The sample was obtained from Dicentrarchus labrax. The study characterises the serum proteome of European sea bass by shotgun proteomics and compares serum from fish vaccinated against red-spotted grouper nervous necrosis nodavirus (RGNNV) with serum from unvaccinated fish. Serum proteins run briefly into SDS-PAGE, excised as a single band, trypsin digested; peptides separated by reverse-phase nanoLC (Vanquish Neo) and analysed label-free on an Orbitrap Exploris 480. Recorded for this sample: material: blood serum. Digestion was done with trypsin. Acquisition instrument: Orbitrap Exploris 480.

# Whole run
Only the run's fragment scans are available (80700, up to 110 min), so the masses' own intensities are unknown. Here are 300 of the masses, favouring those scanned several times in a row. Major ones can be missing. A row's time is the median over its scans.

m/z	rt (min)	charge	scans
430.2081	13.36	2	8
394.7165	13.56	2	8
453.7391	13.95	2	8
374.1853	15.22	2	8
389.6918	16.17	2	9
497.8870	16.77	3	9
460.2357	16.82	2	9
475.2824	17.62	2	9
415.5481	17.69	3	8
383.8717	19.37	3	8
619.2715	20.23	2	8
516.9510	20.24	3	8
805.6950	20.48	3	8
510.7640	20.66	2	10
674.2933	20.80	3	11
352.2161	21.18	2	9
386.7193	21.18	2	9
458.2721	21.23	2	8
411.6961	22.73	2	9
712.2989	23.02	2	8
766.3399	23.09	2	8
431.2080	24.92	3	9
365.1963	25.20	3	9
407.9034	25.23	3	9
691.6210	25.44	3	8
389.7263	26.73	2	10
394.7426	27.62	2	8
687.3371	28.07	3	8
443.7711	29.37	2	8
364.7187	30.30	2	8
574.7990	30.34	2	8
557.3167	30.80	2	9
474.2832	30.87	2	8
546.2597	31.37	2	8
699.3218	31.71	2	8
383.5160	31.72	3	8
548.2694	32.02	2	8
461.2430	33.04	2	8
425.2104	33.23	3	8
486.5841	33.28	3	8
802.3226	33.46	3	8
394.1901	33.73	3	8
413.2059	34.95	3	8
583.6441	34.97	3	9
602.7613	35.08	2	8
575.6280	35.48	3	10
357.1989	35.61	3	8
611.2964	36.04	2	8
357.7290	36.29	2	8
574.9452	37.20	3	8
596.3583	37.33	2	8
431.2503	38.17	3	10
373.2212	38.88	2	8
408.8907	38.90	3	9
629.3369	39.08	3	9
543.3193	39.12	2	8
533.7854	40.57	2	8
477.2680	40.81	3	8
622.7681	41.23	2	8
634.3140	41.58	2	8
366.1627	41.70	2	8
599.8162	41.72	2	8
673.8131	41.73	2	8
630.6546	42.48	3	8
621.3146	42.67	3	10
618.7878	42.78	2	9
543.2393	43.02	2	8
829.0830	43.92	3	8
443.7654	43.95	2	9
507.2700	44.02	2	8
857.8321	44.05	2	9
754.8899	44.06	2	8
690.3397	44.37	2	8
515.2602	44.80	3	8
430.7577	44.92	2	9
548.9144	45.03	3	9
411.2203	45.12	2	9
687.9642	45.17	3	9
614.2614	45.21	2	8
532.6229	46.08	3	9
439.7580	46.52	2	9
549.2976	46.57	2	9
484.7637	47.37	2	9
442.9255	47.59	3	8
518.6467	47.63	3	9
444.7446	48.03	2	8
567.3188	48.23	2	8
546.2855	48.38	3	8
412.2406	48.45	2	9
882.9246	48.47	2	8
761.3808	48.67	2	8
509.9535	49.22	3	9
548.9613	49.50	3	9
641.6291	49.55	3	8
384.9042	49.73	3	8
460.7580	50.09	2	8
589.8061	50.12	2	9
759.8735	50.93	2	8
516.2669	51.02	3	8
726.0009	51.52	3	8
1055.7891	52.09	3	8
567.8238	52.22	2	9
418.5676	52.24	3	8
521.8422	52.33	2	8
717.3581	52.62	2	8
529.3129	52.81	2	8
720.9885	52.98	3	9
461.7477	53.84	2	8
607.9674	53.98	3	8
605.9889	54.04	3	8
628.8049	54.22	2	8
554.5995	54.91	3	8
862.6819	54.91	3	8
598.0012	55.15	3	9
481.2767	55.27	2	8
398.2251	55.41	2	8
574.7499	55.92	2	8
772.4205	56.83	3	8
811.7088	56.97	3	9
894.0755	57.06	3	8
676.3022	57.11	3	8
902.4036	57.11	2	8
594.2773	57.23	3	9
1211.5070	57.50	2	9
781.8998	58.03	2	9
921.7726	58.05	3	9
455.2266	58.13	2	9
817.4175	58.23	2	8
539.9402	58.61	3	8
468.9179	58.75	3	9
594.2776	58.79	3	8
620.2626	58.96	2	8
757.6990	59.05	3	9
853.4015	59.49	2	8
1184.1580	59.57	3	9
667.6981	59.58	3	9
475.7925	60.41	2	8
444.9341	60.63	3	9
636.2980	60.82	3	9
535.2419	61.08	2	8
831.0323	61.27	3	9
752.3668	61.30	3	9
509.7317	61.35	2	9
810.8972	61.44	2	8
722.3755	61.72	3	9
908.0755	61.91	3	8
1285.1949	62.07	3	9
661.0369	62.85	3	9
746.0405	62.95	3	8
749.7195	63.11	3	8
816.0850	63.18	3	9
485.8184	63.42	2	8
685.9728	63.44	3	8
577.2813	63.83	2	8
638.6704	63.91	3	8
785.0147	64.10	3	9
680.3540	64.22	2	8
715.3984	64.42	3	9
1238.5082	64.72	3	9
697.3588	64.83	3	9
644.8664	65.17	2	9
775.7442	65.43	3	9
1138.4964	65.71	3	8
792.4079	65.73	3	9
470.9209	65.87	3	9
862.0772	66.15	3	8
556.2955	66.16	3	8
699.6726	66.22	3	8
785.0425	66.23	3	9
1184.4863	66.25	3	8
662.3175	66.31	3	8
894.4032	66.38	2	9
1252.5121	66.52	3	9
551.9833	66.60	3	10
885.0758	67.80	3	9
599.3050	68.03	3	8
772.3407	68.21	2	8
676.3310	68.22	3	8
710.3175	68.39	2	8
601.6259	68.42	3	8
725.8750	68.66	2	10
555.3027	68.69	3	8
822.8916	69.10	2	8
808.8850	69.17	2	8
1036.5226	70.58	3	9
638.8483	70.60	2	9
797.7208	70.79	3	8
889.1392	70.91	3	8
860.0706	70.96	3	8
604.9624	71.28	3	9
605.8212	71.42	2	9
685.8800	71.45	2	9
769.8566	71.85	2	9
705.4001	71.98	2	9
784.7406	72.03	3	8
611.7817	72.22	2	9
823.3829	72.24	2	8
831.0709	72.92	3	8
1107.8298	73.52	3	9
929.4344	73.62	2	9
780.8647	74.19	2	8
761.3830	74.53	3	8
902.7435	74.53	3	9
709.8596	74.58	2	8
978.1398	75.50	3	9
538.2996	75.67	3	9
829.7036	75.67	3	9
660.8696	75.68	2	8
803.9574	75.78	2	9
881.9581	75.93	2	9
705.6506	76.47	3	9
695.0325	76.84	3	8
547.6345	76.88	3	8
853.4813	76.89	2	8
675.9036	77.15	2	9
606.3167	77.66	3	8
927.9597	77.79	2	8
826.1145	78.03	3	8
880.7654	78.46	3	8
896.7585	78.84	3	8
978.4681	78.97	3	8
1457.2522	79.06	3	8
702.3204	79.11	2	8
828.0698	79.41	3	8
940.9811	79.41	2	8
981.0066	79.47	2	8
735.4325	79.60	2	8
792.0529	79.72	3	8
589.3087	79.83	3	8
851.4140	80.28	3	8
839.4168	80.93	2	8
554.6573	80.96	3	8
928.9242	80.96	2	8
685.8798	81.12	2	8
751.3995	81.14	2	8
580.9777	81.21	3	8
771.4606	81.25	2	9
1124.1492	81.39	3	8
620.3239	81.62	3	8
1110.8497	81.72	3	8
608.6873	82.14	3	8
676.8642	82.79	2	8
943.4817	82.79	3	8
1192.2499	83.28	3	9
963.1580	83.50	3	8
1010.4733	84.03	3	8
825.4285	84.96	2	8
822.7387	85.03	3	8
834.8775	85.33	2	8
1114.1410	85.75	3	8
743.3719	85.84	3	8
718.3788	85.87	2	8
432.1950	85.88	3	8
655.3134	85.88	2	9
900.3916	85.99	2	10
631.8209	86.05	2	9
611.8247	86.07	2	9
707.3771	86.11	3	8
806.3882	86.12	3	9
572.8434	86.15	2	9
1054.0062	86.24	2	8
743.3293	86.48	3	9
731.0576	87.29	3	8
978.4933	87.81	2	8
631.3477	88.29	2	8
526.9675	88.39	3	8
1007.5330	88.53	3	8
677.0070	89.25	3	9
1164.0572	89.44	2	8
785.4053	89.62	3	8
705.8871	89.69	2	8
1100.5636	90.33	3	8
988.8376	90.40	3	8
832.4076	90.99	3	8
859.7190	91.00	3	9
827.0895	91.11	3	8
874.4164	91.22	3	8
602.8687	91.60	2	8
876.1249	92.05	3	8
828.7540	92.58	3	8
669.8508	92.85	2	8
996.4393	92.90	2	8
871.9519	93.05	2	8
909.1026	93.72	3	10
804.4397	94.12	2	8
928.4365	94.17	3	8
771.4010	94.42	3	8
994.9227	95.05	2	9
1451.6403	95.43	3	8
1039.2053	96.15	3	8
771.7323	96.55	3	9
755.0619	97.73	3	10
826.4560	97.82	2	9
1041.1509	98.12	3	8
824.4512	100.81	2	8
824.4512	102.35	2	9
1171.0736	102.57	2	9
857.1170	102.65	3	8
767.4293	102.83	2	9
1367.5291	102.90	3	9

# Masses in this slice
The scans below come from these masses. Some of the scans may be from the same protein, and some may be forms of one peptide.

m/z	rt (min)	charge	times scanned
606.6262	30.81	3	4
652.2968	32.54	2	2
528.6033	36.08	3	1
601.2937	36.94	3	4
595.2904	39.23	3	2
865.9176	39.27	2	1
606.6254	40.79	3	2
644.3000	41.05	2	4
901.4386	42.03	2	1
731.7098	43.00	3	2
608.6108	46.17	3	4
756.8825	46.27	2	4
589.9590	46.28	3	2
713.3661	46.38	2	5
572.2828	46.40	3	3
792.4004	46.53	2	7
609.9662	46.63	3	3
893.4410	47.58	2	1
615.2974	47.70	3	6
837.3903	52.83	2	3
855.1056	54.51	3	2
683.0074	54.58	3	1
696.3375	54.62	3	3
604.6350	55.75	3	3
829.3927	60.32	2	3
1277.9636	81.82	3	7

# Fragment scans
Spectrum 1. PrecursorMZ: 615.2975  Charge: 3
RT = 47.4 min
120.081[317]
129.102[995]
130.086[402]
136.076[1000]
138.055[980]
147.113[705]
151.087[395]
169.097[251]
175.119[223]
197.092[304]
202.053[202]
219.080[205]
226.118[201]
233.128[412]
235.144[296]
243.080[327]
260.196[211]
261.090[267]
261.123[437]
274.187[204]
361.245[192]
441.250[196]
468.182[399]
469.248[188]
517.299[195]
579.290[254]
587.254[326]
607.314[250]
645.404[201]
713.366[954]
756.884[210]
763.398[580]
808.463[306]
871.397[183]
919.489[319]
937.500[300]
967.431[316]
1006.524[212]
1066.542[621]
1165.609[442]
Candidates, best first:
- (ac)-AM(ox)ASPYVEEYKEQLK	0.80
Matched peaks: y1-H2O = 129.102; y1-NH3 = 130.086; Imm-Y = 136.076; y1 = 147.113; b2-CH4SO = 197.092; int M(ox)A = 219.080; int PY-CO = 233.128; b2-H2O = 243.080; y2 = 260.196; b2 = 261.090; int PY = 261.123; y7++ = 469.248; y4 = 517.299; y11++ = 713.366; y12++ = 756.884; y6 = 808.463; y7-H2O = 919.489; y7 = 937.500; y8 = 1066.542; y9 = 1165.609

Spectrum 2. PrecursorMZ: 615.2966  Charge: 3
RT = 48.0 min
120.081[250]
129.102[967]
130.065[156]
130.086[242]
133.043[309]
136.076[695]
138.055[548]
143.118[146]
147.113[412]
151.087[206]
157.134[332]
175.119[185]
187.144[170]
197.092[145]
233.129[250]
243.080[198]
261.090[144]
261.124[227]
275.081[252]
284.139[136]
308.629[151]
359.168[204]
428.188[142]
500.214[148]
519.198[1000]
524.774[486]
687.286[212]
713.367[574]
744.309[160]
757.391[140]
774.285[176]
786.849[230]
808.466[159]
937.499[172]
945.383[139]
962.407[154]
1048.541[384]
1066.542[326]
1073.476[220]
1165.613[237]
Candidates, best first:
- (ac)-AM(ox)ASPYVEEYKEQLK	0.85
Matched peaks: y1-H2O = 129.102; y1-NH3 = 130.086; Imm-Y = 136.076; y1 = 147.113; b2-CH4SO = 197.092; b2-H2O = 243.080; b2 = 261.090; y8-H2O++ = 524.774; y11++ = 713.367; y7 = 937.499; y8-H2O = 1048.541; y8 = 1066.542; y9 = 1165.613

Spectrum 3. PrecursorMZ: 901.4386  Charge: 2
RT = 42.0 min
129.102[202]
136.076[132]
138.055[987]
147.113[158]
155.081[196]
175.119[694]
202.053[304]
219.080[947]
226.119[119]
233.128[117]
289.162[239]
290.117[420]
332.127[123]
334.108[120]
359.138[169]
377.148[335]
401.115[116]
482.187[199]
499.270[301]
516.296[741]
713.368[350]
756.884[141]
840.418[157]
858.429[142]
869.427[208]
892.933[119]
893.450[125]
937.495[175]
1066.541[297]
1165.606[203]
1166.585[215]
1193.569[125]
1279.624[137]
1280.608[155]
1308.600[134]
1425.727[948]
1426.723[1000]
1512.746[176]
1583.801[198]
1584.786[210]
Relative to scan 2, this peptide measures about 42.01 Da lighter. Recurring here: scan 2's y1, y7, y8, y9 and y11++. Shifted by that mass: scan 2's b2 to 219.080.
Candidates, best first:
- AM(ox)ASPYVEEYKEQLK	0.99
Matched peaks: y1-H2O = 129.102; Imm-Y = 136.076; y1 = 147.113; b2-CH4SO = 155.081; b2 = 219.080; b3-CH4SO = 226.119; b3 = 290.117; b4-H2O = 359.138; b4 = 377.148; y11++ = 713.368; y12++ = 756.884; p-NH3++ = 892.933; y7 = 937.495; y8 = 1066.541; y9 = 1165.606; y11 = 1425.727; y11 isotope = 1426.723; y12 = 1512.746; y13 = 1583.801

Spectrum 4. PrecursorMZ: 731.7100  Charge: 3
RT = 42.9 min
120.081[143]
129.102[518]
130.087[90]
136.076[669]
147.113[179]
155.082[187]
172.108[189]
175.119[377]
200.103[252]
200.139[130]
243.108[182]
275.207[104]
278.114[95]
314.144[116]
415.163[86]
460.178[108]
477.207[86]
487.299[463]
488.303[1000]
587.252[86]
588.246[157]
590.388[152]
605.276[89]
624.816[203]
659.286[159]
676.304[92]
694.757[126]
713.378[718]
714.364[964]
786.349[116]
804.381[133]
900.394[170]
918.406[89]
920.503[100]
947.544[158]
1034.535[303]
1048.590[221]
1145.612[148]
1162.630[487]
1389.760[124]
Candidates, best first: unknown

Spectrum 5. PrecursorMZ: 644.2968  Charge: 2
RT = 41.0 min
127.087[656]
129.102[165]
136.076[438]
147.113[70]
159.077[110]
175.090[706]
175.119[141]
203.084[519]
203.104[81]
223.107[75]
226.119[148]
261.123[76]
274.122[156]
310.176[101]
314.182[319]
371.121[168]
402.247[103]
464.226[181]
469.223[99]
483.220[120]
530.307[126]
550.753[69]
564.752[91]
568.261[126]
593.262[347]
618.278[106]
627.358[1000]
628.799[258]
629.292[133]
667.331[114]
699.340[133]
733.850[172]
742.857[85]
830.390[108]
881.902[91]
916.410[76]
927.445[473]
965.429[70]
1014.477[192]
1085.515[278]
Candidates, best first:
- AMASPYVEEYK	0.99
Matched peaks: y1-H2O = 129.102; Imm-Y = 136.076; y1 = 147.113; int AS = 159.077; a2 = 175.090; b2 = 203.084; int PY = 261.123; b3 = 274.122; y2 = 310.176; y7++ = 464.226; y4 = 568.261; int PYVEE = 618.278; y5 = 667.331; y6 = 830.390; y7 = 927.445; y8 = 1014.477; y9 = 1085.515

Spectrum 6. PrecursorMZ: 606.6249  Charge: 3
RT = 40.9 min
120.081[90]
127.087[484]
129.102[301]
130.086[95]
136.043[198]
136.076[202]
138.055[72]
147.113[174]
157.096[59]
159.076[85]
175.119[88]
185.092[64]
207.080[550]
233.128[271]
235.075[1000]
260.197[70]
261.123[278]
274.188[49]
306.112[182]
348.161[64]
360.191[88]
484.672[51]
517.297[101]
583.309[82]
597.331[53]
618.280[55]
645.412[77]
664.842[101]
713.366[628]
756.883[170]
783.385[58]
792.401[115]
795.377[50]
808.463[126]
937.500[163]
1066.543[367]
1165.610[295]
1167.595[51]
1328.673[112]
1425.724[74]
Compared with scan 3, the neutral mass is about 15.99 Da heavier. Recurring here: that scan's y1, y7, y8, y9, y11, y11++ and y12++. Shifted by that mass: scan 3's b2 to 235.075, b3 to 306.112.
Candidates, best first:
- AM(diox)ASPYVEEYKEQLK	0.85
Matched peaks: y1-H2O = 129.102; y1-NH3 = 130.086; Imm-Y = 136.076; y1 = 147.113; int SP-CO = 157.096; int AS = 159.076; int SP = 185.092; a2 = 207.080; int PY-CO = 233.128; b2 = 235.075; y2 = 260.197; int PY = 261.123; b3 = 306.112; int PYV = 360.191; y4 = 517.297; y9++ = 583.309; int PYVEE = 618.280; y10++ = 664.842; y11++ = 713.366; y12++ = 756.883; y13++ = 792.401; y6 = 808.463; y7 = 937.500; y8 = 1066.543; y9 = 1165.610; y10 = 1328.673; y11 = 1425.724

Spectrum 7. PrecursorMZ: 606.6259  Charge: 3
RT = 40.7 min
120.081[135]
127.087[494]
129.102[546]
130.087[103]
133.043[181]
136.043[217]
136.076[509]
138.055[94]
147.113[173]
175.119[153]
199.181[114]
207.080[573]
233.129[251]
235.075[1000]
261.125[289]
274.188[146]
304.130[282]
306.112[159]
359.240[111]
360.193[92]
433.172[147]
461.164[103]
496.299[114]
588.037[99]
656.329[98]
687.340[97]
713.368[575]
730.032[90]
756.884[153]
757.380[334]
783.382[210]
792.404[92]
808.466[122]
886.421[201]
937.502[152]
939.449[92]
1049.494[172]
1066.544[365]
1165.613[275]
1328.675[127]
The same precursor as scan 6 and at about the same time. Recurring here: that scan's y1, y7, y8, y9, y10, y11++, y12++ and y13++.
Candidates, best first:
- AM(diox)ASPYVEEYKEQLK	0.85
Matched peaks: y1-H2O = 129.102; y1-NH3 = 130.087; Imm-Y = 136.076; y1 = 147.113; a2 = 207.080; int PY-CO = 233.129; b2 = 235.075; int PY = 261.125; b3 = 306.112; int PYV = 360.193; y10-NH3++ = 656.329; y11++ = 713.368; y12++ = 756.884; y13++ = 792.404; y7 = 937.502; y8 = 1066.544; y9 = 1165.613; y10 = 1328.675

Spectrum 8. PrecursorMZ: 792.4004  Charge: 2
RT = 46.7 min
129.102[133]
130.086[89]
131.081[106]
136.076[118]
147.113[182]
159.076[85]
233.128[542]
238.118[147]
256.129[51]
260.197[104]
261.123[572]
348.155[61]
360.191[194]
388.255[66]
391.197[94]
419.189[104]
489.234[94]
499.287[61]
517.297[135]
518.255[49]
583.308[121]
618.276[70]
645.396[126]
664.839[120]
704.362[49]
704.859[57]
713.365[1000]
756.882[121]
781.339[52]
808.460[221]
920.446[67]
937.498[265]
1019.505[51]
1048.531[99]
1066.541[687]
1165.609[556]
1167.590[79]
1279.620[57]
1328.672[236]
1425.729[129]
Compared with scan 3, this peptide measures about 218.08 Da lighter. Recurring here: that scan's y1, y7, y8, y9, y11, y11++ and y12++. Shifted by that mass: that scan's b4 to 159.076 (b2 here).
Candidates, best first:
- ASPYVEEYKEQLK	0.99
Matched peaks: y1-H2O = 129.102; y1-NH3 = 130.086; a2 = 131.081; Imm-Y = 136.076; y1 = 147.113; b2 = 159.076; int PY-CO = 233.128; b3-H2O = 238.118; b3 = 256.129; y2 = 260.197; int PY = 261.123; int SPY = 348.155; int PYV = 360.191; y3 = 388.255; a4 = 391.197; b4 = 419.189; int PYVE = 489.234; y4-H2O = 499.287; y4 = 517.297; b5 = 518.255; y9++ = 583.308; int PYVEE = 618.276; y5 = 645.396; y10++ = 664.839; y11-H2O++ = 704.362; y11-NH3++ = 704.859; y11++ = 713.365; y12++ = 756.882; int PYVEEY = 781.339; y6 = 808.460; y7 = 937.498; y8-H2O = 1048.531; y8 = 1066.541; y9 = 1165.609; y10 = 1328.672; y11 = 1425.729

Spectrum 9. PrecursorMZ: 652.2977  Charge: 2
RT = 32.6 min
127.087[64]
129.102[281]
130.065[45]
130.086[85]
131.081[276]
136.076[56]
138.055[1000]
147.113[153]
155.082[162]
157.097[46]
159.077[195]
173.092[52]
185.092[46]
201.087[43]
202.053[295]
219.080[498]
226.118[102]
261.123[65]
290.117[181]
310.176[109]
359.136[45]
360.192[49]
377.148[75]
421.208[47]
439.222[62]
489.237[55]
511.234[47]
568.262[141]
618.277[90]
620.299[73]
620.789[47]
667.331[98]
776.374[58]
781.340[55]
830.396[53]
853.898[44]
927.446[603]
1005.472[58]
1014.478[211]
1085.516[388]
Relative to scan 5, the neutral mass is about 16.00 Da heavier. The peaks in common include scan 5's y1, y2, y4, y5, y6, y7, y8 and y9. Moved by the same mass: that scan's b2 to 219.080, b3 to 290.117.
Candidates, best first:
- AM(ox)ASPYVEEYK	0.99
Matched peaks: y1-H2O = 129.102; y1-NH3 = 130.086; int AS-CO = 131.081; Imm-Y = 136.076; y1 = 147.113; b2-CH4SO = 155.082; int SP-CO = 157.097; int AS = 159.077; int SP = 185.092; b2 = 219.080; b3-CH4SO = 226.118; int PY = 261.123; b3 = 290.117; y2 = 310.176; b4-H2O = 359.136; int PYV = 360.192; b4 = 377.148; y3-H2O = 421.208; y3 = 439.222; int PYVE = 489.237; y4 = 568.262; int PYVEE = 618.277; p-CH4SO++ = 620.299; y5 = 667.331; int PYVEEY = 781.340; y6 = 830.396; y7 = 927.446; y8 = 1014.478; y9 = 1085.516

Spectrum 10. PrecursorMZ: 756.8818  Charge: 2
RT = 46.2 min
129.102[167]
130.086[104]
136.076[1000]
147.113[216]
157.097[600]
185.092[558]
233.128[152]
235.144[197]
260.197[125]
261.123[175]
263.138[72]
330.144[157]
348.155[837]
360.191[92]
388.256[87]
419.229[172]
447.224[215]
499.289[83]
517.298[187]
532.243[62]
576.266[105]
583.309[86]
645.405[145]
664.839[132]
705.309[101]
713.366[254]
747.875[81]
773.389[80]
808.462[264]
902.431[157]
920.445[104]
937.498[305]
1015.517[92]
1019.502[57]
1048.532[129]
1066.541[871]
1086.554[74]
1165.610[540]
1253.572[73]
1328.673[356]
Compared with scan 8, the neutral mass is about 71.04 Da lighter. Shared peaks include scan 8's y6, y7, y8, y9, y9++, y10, y10++ and y11++. Shifted by that mass: that scan's b3 to 185.092 (b2 here), b4 to 348.155 (b3 here), b5 to 447.224 (b4 here).
Candidates, best first:
- SPYVEEYKEQLK	0.99
Matched peaks: y1-H2O = 129.102; y1-NH3 = 130.086; Imm-Y = 136.076; y1 = 147.113; a2 = 157.097; b2 = 185.092; int PY-CO = 233.128; int YV-CO = 235.144; y2 = 260.197; int PY = 261.123; int YV = 263.138; b3-H2O = 330.144; b3 = 348.155; int PYV = 360.191; y3 = 388.256; a4 = 419.229; b4 = 447.224; y4-H2O = 499.289; y4 = 517.298; b5 = 576.266; y9++ = 583.309; y10++ = 664.839; b6 = 705.309; y11++ = 713.366; p-H2O++ = 747.875; y6 = 808.462; y7 = 937.498; y8-H2O = 1048.532; y8 = 1066.541; y9 = 1165.610; b10 = 1253.572; y10 = 1328.673

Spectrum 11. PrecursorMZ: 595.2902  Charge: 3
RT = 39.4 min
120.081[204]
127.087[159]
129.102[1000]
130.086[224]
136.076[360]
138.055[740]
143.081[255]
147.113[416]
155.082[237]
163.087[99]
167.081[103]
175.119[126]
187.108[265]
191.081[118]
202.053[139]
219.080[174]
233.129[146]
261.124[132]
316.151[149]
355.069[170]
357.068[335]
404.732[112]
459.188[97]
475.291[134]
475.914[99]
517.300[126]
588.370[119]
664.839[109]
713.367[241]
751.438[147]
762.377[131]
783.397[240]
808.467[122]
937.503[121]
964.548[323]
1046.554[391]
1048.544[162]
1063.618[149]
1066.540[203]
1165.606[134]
Candidates, best first: none found

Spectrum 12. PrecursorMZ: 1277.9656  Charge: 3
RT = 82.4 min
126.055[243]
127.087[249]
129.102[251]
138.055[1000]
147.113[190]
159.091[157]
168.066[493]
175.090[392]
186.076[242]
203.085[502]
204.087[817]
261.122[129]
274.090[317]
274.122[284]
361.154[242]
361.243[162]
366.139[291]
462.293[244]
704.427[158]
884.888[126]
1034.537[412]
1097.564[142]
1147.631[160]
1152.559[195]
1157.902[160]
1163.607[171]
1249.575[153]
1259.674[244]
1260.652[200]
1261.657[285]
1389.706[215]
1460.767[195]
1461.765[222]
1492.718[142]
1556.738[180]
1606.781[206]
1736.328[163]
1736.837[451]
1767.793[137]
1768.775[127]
Against scan 5, the neutral mass is about 2544.30 Da heavier. Recurring here: scan 5's b2, b3 and y1.
Candidates, best first:
- AMASPYVEEYKEQLKQAYNQAQNINTDEITTLK	0.90
Matched peaks: y1-H2O = 129.102; y1 = 147.113; a2 = 175.090; b2 = 203.085; b3 = 274.122; b4 = 361.154; y3 = 361.243; y4 = 462.293; y6 = 704.427; y9 = 1034.537; y10 = 1147.631; y11 = 1261.657; y12 = 1389.706; y13 = 1460.767; y13 isotope = 1461.765; b30++ = 1736.328; b30++ isotope = 1736.837

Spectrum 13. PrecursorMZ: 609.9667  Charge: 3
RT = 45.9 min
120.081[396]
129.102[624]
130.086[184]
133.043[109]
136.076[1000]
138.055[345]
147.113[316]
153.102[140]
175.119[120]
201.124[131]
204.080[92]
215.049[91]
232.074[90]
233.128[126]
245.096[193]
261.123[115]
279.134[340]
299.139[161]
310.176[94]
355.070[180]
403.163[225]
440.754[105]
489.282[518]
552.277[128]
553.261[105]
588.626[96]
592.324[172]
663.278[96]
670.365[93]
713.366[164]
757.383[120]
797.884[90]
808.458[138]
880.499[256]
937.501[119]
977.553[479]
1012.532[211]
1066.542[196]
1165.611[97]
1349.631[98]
Against scan 2, the neutral mass is about 15.99 Da lighter. The peaks in common include scan 2's y1, y7, y8, y9 and y11++. Moved by the same mass: scan 2's b2 to 245.096.
Candidates, best first:
- (ac)-AMASPYVEEYKEQLK	0.85
Matched peaks: y1-H2O = 129.102; y1-NH3 = 130.086; Imm-Y = 136.076; y1 = 147.113; b2 = 245.096; b4 = 403.163; b6 = 663.278; y11++ = 713.366; y6 = 808.458; y7 = 937.501; y8 = 1066.542; y9 = 1165.611

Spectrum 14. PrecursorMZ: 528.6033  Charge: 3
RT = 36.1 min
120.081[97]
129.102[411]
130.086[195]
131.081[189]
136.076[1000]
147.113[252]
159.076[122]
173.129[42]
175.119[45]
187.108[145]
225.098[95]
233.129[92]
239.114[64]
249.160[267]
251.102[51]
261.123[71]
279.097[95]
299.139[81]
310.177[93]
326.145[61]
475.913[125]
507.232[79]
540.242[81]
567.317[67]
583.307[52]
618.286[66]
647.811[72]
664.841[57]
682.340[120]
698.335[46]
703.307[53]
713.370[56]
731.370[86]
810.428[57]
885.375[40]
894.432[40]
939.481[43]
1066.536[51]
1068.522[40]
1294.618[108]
Same neutral mass as scan 8, at another charge, but 11 min earlier. The peaks in common include scan 8's b2, y1, y8, y9++, y10++ and y11++.
Candidates, best first:
- ASPYVEEYKEQLK	0.90
Matched peaks: y1-H2O = 129.102; y1-NH3 = 130.086; a2 = 131.081; Imm-Y = 136.076; y1 = 147.113; b2 = 159.076; int PY-CO = 233.129; int PY = 261.123; y11+++ = 475.913; y9++ = 583.307; y10++ = 664.841; y11++ = 713.370; y8 = 1066.536

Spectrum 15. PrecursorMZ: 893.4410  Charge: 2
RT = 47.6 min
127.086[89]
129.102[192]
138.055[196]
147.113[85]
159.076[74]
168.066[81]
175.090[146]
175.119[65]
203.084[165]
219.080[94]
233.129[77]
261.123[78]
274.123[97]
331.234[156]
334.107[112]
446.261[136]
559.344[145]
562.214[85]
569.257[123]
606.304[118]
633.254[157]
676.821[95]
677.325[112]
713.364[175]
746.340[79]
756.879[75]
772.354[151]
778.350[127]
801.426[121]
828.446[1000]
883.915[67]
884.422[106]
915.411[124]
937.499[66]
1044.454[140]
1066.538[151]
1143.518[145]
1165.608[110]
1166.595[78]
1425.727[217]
Relative to scan 3, the neutral mass is about 16.00 Da lighter. Recurring here: that scan's y1, y7, y8, y9, y11, y11++ and y12++. Shifted by that mass: that scan's b2 to 203.084, b3 to 274.123.
Candidates, best first:
- AMASPYVEEYKEQLK	0.99
Matched peaks: y1-H2O = 129.102; y1 = 147.113; a2 = 175.090; b2 = 203.084; b3 = 274.123; y11++ = 713.364; y12++ = 756.879; p-H2O++ = 884.422; y7 = 937.499; y8 = 1066.538; y9 = 1165.608; y11 = 1425.727

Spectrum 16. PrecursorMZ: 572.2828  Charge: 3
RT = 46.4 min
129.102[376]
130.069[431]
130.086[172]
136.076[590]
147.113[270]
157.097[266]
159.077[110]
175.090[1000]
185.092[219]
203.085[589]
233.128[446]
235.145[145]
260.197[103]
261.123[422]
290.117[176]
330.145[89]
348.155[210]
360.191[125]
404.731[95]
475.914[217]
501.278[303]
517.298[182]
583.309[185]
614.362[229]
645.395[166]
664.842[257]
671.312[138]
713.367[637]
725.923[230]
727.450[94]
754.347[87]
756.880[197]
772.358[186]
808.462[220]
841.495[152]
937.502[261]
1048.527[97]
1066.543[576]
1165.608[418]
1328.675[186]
Relative to scan 15, the neutral mass is about 71.04 Da lighter. Recurring here: that scan's y1, y7, y8, y9, y11++ and y12++. Shifted by that mass: scan 15's b3 to 203.085 (b2 here).
Candidates, best first:
- MASPYVEEYKEQLK	0.99
Matched peaks: y1-H2O = 129.102; y1-NH3 = 130.086; Imm-Y = 136.076; y1 = 147.113; int SP-CO = 157.097; int AS = 159.077; a2 = 175.090; int SP = 185.092; b2 = 203.085; int PY-CO = 233.128; y2 = 260.197; int PY = 261.123; b3 = 290.117; int SPY-H2O = 330.145; int SPY = 348.155; int PYV = 360.191; y6++ = 404.731; y11+++ = 475.914; y4 = 517.298; y9++ = 583.309; y5 = 645.395; y10++ = 664.842; y11++ = 713.367; y12++ = 756.880; y6 = 808.462; y7 = 937.502; y8-H2O = 1048.527; y8 = 1066.543; y9 = 1165.608; y10 = 1328.675

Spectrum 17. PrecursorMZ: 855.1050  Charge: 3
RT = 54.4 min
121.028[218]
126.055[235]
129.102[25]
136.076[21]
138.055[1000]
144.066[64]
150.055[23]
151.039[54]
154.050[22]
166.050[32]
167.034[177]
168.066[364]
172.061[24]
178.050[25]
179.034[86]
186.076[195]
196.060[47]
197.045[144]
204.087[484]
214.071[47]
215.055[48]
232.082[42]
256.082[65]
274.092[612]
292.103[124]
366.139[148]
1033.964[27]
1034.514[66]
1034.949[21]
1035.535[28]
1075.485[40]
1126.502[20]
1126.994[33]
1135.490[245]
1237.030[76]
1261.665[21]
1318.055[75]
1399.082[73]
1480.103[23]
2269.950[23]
Candidates, best first:
- EQLKQAYNQAQNINTDEITTLK	0.60
Matched peaks: y1-H2O = 129.102; Imm-Y = 136.076; y11 = 1261.665

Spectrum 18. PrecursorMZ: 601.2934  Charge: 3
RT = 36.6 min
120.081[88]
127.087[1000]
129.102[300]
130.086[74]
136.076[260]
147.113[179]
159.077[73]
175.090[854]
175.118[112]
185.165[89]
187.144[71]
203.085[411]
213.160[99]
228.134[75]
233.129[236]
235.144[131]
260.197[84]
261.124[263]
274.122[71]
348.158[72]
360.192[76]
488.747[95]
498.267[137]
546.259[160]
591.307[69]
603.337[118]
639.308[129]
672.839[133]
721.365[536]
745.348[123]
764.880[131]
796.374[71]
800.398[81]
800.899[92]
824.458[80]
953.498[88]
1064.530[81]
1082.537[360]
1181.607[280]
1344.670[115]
Candidates, best first: none found

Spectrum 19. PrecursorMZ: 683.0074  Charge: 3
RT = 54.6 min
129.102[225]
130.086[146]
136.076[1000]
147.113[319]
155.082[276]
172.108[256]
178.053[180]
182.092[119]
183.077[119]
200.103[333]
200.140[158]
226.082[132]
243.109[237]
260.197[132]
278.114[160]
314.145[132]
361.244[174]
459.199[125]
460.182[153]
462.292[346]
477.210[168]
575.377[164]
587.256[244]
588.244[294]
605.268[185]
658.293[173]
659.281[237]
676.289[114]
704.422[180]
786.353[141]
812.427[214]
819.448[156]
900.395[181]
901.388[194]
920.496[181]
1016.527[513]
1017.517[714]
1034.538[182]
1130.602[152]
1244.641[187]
Candidates, best first: no peptide assigned

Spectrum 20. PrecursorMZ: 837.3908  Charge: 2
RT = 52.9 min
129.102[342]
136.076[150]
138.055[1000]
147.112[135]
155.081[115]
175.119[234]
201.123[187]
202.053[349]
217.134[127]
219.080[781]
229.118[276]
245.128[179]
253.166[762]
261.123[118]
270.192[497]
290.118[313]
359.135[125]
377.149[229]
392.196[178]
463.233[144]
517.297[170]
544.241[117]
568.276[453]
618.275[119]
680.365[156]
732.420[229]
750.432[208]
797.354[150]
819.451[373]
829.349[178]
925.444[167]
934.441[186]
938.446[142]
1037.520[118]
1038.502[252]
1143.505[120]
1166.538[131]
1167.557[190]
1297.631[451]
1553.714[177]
Against scan 3, the neutral mass is about 128.10 Da lighter. The peaks in common include that scan's b2, b3 and b4. Moved by the same mass: that scan's y8 to 938.446 (y7 here), y9 to 1037.520 (y8 here), y11 to 1297.631 (y10 here).
Candidates, best first:
- AM(ox)ASPYVEEYKEQL	0.99
Matched peaks: Imm-Y = 136.076; b2-CH4SO = 155.081; b2 = 219.080; b3 = 290.118; b4-H2O = 359.135; b4 = 377.149; y4 = 517.297; int PYVEE = 618.275; y5 = 680.365; y7 = 938.446; y8 = 1037.520; y10 = 1297.631

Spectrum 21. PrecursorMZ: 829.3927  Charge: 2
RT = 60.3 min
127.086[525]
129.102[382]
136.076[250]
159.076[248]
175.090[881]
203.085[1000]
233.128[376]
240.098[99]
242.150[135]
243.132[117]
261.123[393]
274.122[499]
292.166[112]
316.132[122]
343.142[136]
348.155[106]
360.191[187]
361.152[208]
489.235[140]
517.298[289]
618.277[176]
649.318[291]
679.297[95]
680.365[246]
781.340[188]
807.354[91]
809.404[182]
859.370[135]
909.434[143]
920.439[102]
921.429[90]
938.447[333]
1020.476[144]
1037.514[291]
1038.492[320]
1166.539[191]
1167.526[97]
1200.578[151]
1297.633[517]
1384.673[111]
Compared with scan 20, the neutral mass is about 16.00 Da lighter. Shared peaks include scan 20's y4, y5, y7, y8 and y10. Shifted by that mass: that scan's b2 to 203.085, b3 to 274.122, b4 to 361.152.
Candidates, best first:
- AMASPYVEEYKEQL	0.99
Matched peaks: Imm-Y = 136.076; int AS = 159.076; a2 = 175.090; b2 = 203.085; int PY-CO = 233.128; y2-H2O = 242.150; y2-NH3 = 243.132; int PY = 261.123; b3 = 274.122; int YK = 292.166; b4-H2O = 343.142; int SPY = 348.155; int PYV = 360.191; b4 = 361.152; int PYVE = 489.235; y4 = 517.298; int PYVEE = 618.277; y10++ = 649.318; y5 = 680.365; int PYVEEY = 781.340; y6 = 809.404; y7-H2O = 920.439; y7 = 938.447; y8 = 1037.514; y9 = 1200.578; y10 = 1297.633; y11 = 1384.673

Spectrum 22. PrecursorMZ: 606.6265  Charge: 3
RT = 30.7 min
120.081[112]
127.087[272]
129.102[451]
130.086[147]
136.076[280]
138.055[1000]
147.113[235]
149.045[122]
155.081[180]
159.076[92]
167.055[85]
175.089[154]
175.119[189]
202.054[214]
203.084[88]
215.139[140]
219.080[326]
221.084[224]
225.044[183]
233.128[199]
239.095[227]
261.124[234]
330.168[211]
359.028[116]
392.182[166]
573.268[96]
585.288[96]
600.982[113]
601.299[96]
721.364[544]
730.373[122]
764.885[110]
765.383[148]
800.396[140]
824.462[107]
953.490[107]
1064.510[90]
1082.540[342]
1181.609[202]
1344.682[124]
Candidates, best first: no reliable match

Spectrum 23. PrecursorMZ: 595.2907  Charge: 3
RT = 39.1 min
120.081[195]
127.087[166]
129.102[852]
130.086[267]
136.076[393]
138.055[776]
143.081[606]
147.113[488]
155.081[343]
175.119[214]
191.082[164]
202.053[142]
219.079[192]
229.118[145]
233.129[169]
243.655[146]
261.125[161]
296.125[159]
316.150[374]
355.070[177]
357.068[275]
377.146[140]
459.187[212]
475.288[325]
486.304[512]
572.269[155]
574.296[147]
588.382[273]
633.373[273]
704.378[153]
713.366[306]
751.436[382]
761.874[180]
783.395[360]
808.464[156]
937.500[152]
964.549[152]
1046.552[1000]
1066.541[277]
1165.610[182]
Against scan 3, the neutral mass is about 18.01 Da lighter. The peaks in common include scan 3's b2, y1, y7, y8, y9 and y11++.
Candidates, best first:
- AM(ox)AS(-h2o)PYVEEYKEQLK	0.85
Matched peaks: y1-H2O = 129.102; y1-NH3 = 130.086; Imm-Y = 136.076; y1 = 147.113; b2-CH4SO = 155.081; b2 = 219.079; y11++ = 713.366; y13++ = 783.395; y6 = 808.464; y7 = 937.500; y8 = 1066.541; y9 = 1165.610

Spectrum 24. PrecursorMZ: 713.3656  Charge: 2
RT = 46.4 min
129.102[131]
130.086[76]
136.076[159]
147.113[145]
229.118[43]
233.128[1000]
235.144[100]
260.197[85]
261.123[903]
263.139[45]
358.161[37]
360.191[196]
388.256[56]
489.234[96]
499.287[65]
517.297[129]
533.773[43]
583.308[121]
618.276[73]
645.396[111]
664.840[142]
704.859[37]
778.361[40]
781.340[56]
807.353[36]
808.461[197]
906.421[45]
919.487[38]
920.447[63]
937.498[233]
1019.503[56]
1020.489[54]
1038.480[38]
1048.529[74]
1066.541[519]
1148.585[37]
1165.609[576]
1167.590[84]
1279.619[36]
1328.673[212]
Relative to scan 10, the neutral mass is about 87.03 Da lighter. Shared peaks include that scan's y4, y6, y7, y8, y9, y9++, y10 and y10++. Moved by the same mass: that scan's b3 to 261.123 (b2 here), b4 to 360.191 (b3 here), b5 to 489.234 (b4 here), b6 to 618.276 (b5 here).
Candidates, best first:
- PYVEEYKEQLK	0.99
Matched peaks: y1-H2O = 129.102; y1-NH3 = 130.086; Imm-Y = 136.076; y1 = 147.113; int VE = 229.118; a2 = 233.128; int YV-CO = 235.144; y2 = 260.197; b2 = 261.123; int YV = 263.139; int VEE = 358.161; b3 = 360.191; y3 = 388.256; b4 = 489.234; y4-H2O = 499.287; y4 = 517.297; y8++ = 533.773; y9++ = 583.308; b5 = 618.276; y5 = 645.396; y10++ = 664.840; p-NH3++ = 704.859; b6 = 781.340; y6 = 808.461; y7-H2O = 919.487; y7 = 937.498; b8 = 1038.480; y8-H2O = 1048.529; y8 = 1066.541; y9-NH3 = 1148.585; y9 = 1165.609; b10 = 1279.619; y10 = 1328.673

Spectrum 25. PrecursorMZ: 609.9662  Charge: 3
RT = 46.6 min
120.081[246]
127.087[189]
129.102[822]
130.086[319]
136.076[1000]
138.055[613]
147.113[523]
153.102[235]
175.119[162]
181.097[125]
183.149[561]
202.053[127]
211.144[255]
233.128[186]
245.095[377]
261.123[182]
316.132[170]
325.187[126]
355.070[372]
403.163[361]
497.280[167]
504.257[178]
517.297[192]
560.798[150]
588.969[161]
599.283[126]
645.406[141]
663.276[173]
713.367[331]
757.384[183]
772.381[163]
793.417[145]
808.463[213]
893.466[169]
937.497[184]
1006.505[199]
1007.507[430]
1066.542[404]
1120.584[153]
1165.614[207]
The same precursor as scan 13. Recurring here: that scan's b4, b6, y1, y6, y7, y8, y9 and y11++.
Candidates, best first:
- (ac)-AMASPYVEEYKEQLK	0.90
Matched peaks: y1-H2O = 129.102; y1-NH3 = 130.086; Imm-Y = 136.076; y1 = 147.113; int PY-CO = 233.128; b2 = 245.095; int PY = 261.123; b3 = 316.132; b4 = 403.163; y4 = 517.297; b6 = 663.276; y11++ = 713.367; y6 = 808.463; y7 = 937.497; y8 = 1066.542; y9 = 1165.614

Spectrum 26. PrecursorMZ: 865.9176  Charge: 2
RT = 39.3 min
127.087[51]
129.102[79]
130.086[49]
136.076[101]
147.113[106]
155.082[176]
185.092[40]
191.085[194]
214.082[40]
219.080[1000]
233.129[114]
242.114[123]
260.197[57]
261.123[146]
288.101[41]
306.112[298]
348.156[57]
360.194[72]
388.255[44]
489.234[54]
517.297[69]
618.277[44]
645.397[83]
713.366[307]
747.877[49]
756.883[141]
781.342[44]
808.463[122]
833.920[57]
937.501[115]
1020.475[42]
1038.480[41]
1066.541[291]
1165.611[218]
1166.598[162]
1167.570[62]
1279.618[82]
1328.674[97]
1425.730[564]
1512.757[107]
Compared with scan 16, this peptide measures about 15.99 Da heavier. Shared peaks include that scan's y5, y6, y7, y8, y9, y10, y11++ and y12++. Shifted by that mass: that scan's b2 to 219.080, b3 to 306.112.
Candidates, best first:
- M(ox)ASPYVEEYKEQLK	0.99
Matched peaks: y1-H2O = 129.102; y1-NH3 = 130.086; Imm-Y = 136.076; y1 = 147.113; b2-CH4SO = 155.082; int SP = 185.092; a2 = 191.085; b2 = 219.080; int PY-CO = 233.129; b3-CH4SO = 242.114; y2 = 260.197; int PY = 261.123; b3-H2O = 288.101; b3 = 306.112; int SPY = 348.156; int PYV = 360.194; y3 = 388.255; int PYVE = 489.234; y4 = 517.297; int PYVEE = 618.277; y5 = 645.397; y11++ = 713.366; y12-H2O++ = 747.877; y12++ = 756.883; int PYVEEY = 781.342; y6 = 808.463; p-CH4SO++ = 833.920; y7 = 937.501; y8 = 1066.541; y9 = 1165.611; y10 = 1328.674; y11 = 1425.730; y12 = 1512.757

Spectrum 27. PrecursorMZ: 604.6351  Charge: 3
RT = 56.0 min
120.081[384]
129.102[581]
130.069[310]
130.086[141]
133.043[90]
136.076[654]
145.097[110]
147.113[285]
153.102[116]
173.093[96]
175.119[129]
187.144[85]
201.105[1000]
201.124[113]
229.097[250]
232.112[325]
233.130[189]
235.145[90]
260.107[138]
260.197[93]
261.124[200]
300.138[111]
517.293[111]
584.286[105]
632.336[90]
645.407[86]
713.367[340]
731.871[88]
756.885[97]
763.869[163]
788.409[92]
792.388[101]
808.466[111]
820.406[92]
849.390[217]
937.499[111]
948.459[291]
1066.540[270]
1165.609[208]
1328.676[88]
Against scan 15, the neutral mass is about 26.02 Da heavier. Shared peaks include scan 15's y1, y7, y8, y9, y11++ and y12++. Moved by the same mass: that scan's b3 to 300.138.
Candidates, best first:
- (+26)-AMASPYVEEYKEQLK	0.85
Matched peaks: y1-H2O = 129.102; y1-NH3 = 130.086; Imm-Y = 136.076; y1 = 147.113; a2 = 201.105; int PY-CO = 233.130; y2 = 260.197; int PY = 261.124; b3 = 300.138; y4 = 517.293; y11++ = 713.367; y12++ = 756.885; y7 = 937.499; y8 = 1066.540; y9 = 1165.609; y10 = 1328.676

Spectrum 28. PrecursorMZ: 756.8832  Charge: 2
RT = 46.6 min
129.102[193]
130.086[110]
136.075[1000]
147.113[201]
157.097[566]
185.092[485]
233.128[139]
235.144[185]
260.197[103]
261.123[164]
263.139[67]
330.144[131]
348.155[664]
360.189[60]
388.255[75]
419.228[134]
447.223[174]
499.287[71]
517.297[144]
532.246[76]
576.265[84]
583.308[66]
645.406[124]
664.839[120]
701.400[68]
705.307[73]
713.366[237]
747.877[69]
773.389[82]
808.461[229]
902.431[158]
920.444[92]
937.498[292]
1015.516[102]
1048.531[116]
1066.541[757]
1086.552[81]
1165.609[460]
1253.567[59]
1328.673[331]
The same precursor as scan 10 and at about the same time. The peaks in common include scan 10's y6, y7, y8, y9, y9++, y10, y10++ and y11++.
Candidates, best first:
- SPYVEEYKEQLK	0.99
Matched peaks: y1-H2O = 129.102; y1-NH3 = 130.086; Imm-Y = 136.075; y1 = 147.113; a2 = 157.097; b2 = 185.092; int PY-CO = 233.128; int YV-CO = 235.144; y2 = 260.197; int PY = 261.123; int YV = 263.139; b3-H2O = 330.144; b3 = 348.155; int PYV = 360.189; y3 = 388.255; a4 = 419.228; b4 = 447.223; y4-H2O = 499.287; y4 = 517.297; b5 = 576.265; y9++ = 583.308; y10++ = 664.839; b6 = 705.307; y11++ = 713.366; p-H2O++ = 747.877; y6 = 808.461; y7 = 937.498; y8-H2O = 1048.531; y8 = 1066.541; y9 = 1165.609; b10 = 1253.567; y10 = 1328.673

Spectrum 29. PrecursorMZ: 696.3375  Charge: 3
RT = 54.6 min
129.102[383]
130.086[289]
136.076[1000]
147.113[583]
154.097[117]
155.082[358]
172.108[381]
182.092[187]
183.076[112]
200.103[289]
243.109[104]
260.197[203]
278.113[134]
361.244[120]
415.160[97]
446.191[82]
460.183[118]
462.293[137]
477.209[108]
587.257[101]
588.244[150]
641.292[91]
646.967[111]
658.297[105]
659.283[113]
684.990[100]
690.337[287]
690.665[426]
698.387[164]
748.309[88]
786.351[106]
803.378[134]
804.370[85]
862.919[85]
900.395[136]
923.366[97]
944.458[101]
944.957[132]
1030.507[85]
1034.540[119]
Candidates, best first:
- QAYNQAQNINTDEITTLK, carrying a sodium ion in place of a proton (+21.982 Da) at an undetermined site	0.40
Matched peaks: y1-H2O = 129.102; y1-NH3 = 130.086; Imm-Y = 136.076; y1 = 147.113; a2 = 172.108; b2-H2O = 182.092; b2-NH3 = 183.076; b2 = 200.103; int NQ = 243.109; y2 = 260.197; int YN = 278.113; y3 = 361.244; b4-NH3 = 460.183; y4 = 462.293; b4 = 477.209; b5-H2O = 587.257; b5-NH3 = 588.244; b6-H2O = 658.297; b6-NH3 = 659.283; p-H2O+++ = 690.337; p-NH3+++ = 690.665; b7-H2O = 786.351; b7 = 804.370; y15++ = 862.919; b8-H2O = 900.395; y16++ = 944.458; y16++ isotope = 944.957

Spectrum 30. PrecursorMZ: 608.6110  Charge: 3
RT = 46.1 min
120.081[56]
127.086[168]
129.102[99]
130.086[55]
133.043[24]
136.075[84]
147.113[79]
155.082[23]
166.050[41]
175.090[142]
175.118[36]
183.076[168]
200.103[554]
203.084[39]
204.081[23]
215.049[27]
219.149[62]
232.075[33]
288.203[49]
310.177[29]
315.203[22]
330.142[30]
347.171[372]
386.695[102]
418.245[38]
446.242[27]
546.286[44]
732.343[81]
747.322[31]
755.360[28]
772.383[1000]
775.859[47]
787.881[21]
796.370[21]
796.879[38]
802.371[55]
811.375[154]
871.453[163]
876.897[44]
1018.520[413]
Candidates, best first:
- AMASPYVEEYKEQLK, carrying a calcium ion in place of two protons (+37.947 Da) at an undetermined site	0.40
Matched peaks: y1-H2O = 129.102; y1-NH3 = 130.086; Imm-Y = 136.075; y1 = 147.113; a2 = 175.090; b2 = 203.084; y11++ = 732.343; y12++ = 775.859; y13-H2O++ = 802.371; y13++ = 811.375; y14++ = 876.897

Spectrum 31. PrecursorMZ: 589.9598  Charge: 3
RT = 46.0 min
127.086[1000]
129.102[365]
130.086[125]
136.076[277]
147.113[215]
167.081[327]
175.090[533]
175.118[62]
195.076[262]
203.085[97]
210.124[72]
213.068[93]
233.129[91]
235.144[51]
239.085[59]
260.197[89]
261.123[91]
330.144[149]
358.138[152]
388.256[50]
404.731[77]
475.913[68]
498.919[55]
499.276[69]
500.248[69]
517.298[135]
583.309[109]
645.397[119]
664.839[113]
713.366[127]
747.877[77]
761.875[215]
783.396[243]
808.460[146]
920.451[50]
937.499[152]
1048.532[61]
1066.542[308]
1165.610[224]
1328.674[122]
Against scan 23, the neutral mass is about 15.99 Da lighter. The peaks in common include that scan's y1, y6, y7, y8, y9, y11++ and y13++. Moved by the same mass: that scan's b2 to 203.085.
Candidates, best first:
- AMAS(-h2o)PYVEEYKEQLK	0.90
Matched peaks: y1-H2O = 129.102; y1-NH3 = 130.086; Imm-Y = 136.076; y1 = 147.113; int S(-h2o)P = 167.081; a2 = 175.090; b2 = 203.085; int PY-CO = 233.129; y2 = 260.197; int PY = 261.123; int S(-h2o)PY = 330.144; y3 = 388.256; y6++ = 404.731; y12+++ = 498.919; y4 = 517.298; y9++ = 583.309; y5 = 645.397; y10++ = 664.839; y11++ = 713.366; y12++ = 747.877; y13++ = 783.396; y6 = 808.460; y7 = 937.499; y8-H2O = 1048.532; y8 = 1066.542; y9 = 1165.610; y10 = 1328.674

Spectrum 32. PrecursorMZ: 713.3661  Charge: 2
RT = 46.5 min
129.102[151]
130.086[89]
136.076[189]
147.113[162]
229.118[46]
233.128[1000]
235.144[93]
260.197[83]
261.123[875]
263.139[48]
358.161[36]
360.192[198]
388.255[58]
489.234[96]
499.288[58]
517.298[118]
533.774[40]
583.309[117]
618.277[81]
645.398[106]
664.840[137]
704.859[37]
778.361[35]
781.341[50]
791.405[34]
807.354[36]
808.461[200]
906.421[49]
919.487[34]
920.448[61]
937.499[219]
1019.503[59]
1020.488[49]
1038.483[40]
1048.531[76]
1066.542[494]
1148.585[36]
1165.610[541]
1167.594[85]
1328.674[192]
The same precursor as scan 24 and at about the same time. The peaks in common include scan 24's y6, y7, y8, y8++, y9, y9++, y10 and y10++.
Candidates, best first:
- PYVEEYKEQLK	0.99
Matched peaks: y1-H2O = 129.102; y1-NH3 = 130.086; Imm-Y = 136.076; y1 = 147.113; int VE = 229.118; a2 = 233.128; int YV-CO = 235.144; y2 = 260.197; b2 = 261.123; int YV = 263.139; int VEE = 358.161; b3 = 360.192; y3 = 388.255; b4 = 489.234; y4-H2O = 499.288; y4 = 517.298; y8++ = 533.774; y9++ = 583.309; b5 = 618.277; y5 = 645.398; y10++ = 664.840; p-NH3++ = 704.859; b6 = 781.341; y6 = 808.461; y7-H2O = 919.487; y7 = 937.499; b8 = 1038.483; y8-H2O = 1048.531; y8 = 1066.542; y9-NH3 = 1148.585; y9 = 1165.610; y10 = 1328.674

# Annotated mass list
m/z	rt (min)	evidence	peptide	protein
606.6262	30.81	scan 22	not assigned	-
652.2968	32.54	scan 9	AM(ox)ASPYVEEYK	Apolipoprotein A-I (A0A8P4GDQ8)
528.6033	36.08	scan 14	ASPYVEEYKEQLK	Apolipoprotein A-I (A0A8P4GDQ8)
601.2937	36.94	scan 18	not assigned	-
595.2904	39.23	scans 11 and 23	AM(ox)AS(-h2o)PYVEEYKEQLK	Apolipoprotein A-I (A0A8P4GDQ8)
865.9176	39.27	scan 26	M(ox)ASPYVEEYKEQLK	Apolipoprotein A-I (A0A8P4GDQ8)
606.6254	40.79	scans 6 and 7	AM(diox)ASPYVEEYKEQLK	Apolipoprotein A-I (A0A8P4GDQ8)
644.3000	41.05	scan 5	AMASPYVEEYK	Apolipoprotein A-I (A0A8P4GDQ8)
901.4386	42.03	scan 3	AM(ox)ASPYVEEYKEQLK	Apolipoprotein A-I (A0A8P4GDQ8)
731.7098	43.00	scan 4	not assigned	-
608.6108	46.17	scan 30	AMASPYVEEYKEQLK plus a calcium ion in place of two protons (+37.947 Da), site not determined (only a guess)	Apolipoprotein A-I (A0A8P4GDQ8), if the peptide is right
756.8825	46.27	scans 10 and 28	SPYVEEYKEQLK	Apolipoprotein A-I (A0A8P4GDQ8)
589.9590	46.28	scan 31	AMAS(-h2o)PYVEEYKEQLK	Apolipoprotein A-I (A0A8P4GDQ8)
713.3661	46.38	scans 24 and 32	PYVEEYKEQLK	Apolipoprotein A-I (A0A8P4GDQ8)
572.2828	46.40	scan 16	MASPYVEEYKEQLK	Apolipoprotein A-I (A0A8P4GDQ8)
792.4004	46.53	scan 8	ASPYVEEYKEQLK	Apolipoprotein A-I (A0A8P4GDQ8)
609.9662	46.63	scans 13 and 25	(ac)-AMASPYVEEYKEQLK	Apolipoprotein A-I (A0A8P4GDQ8)
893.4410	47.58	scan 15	AMASPYVEEYKEQLK	Apolipoprotein A-I (A0A8P4GDQ8)
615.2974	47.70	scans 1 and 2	(ac)-AM(ox)ASPYVEEYKEQLK	Apolipoprotein A-I (A0A8P4GDQ8)
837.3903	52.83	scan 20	AM(ox)ASPYVEEYKEQL	Apolipoprotein A-I (A0A8P4GDQ8)
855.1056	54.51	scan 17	EQLKQAYNQAQNINTDEITTLK (uncertain)	Apolipoprotein A-I (A0A8P4GDQ8), if the peptide is right
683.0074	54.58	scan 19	not assigned	-
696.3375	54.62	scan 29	QAYNQAQNINTDEITTLK plus a sodium ion in place of a proton (+21.982 Da), site not determined (only a guess)	Apolipoprotein A-I (A0A8P4GDQ8), if the peptide is right
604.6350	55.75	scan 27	(+26)-AMASPYVEEYKEQLK	Apolipoprotein A-I (A0A8P4GDQ8)
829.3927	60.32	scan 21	AMASPYVEEYKEQL	Apolipoprotein A-I (A0A8P4GDQ8)
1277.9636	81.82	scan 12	AMASPYVEEYKEQLKQAYNQAQNINTDEITTLK	Apolipoprotein A-I (A0A8P4GDQ8)

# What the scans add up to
- Scans 2, 3, 5, 6, 7, 8, 9, 10, 12, 13, 14, 15, 16, 20, 21, 23, 24, 25, 26, 27, 28, 31 and 32: 8 peptides of Apolipoprotein A-I (LOC127362115, A0A8P4GDQ8). These scans cover residues 203-235 of its 263 residues. Scans 1, 17, 29 and 30 may belong here too.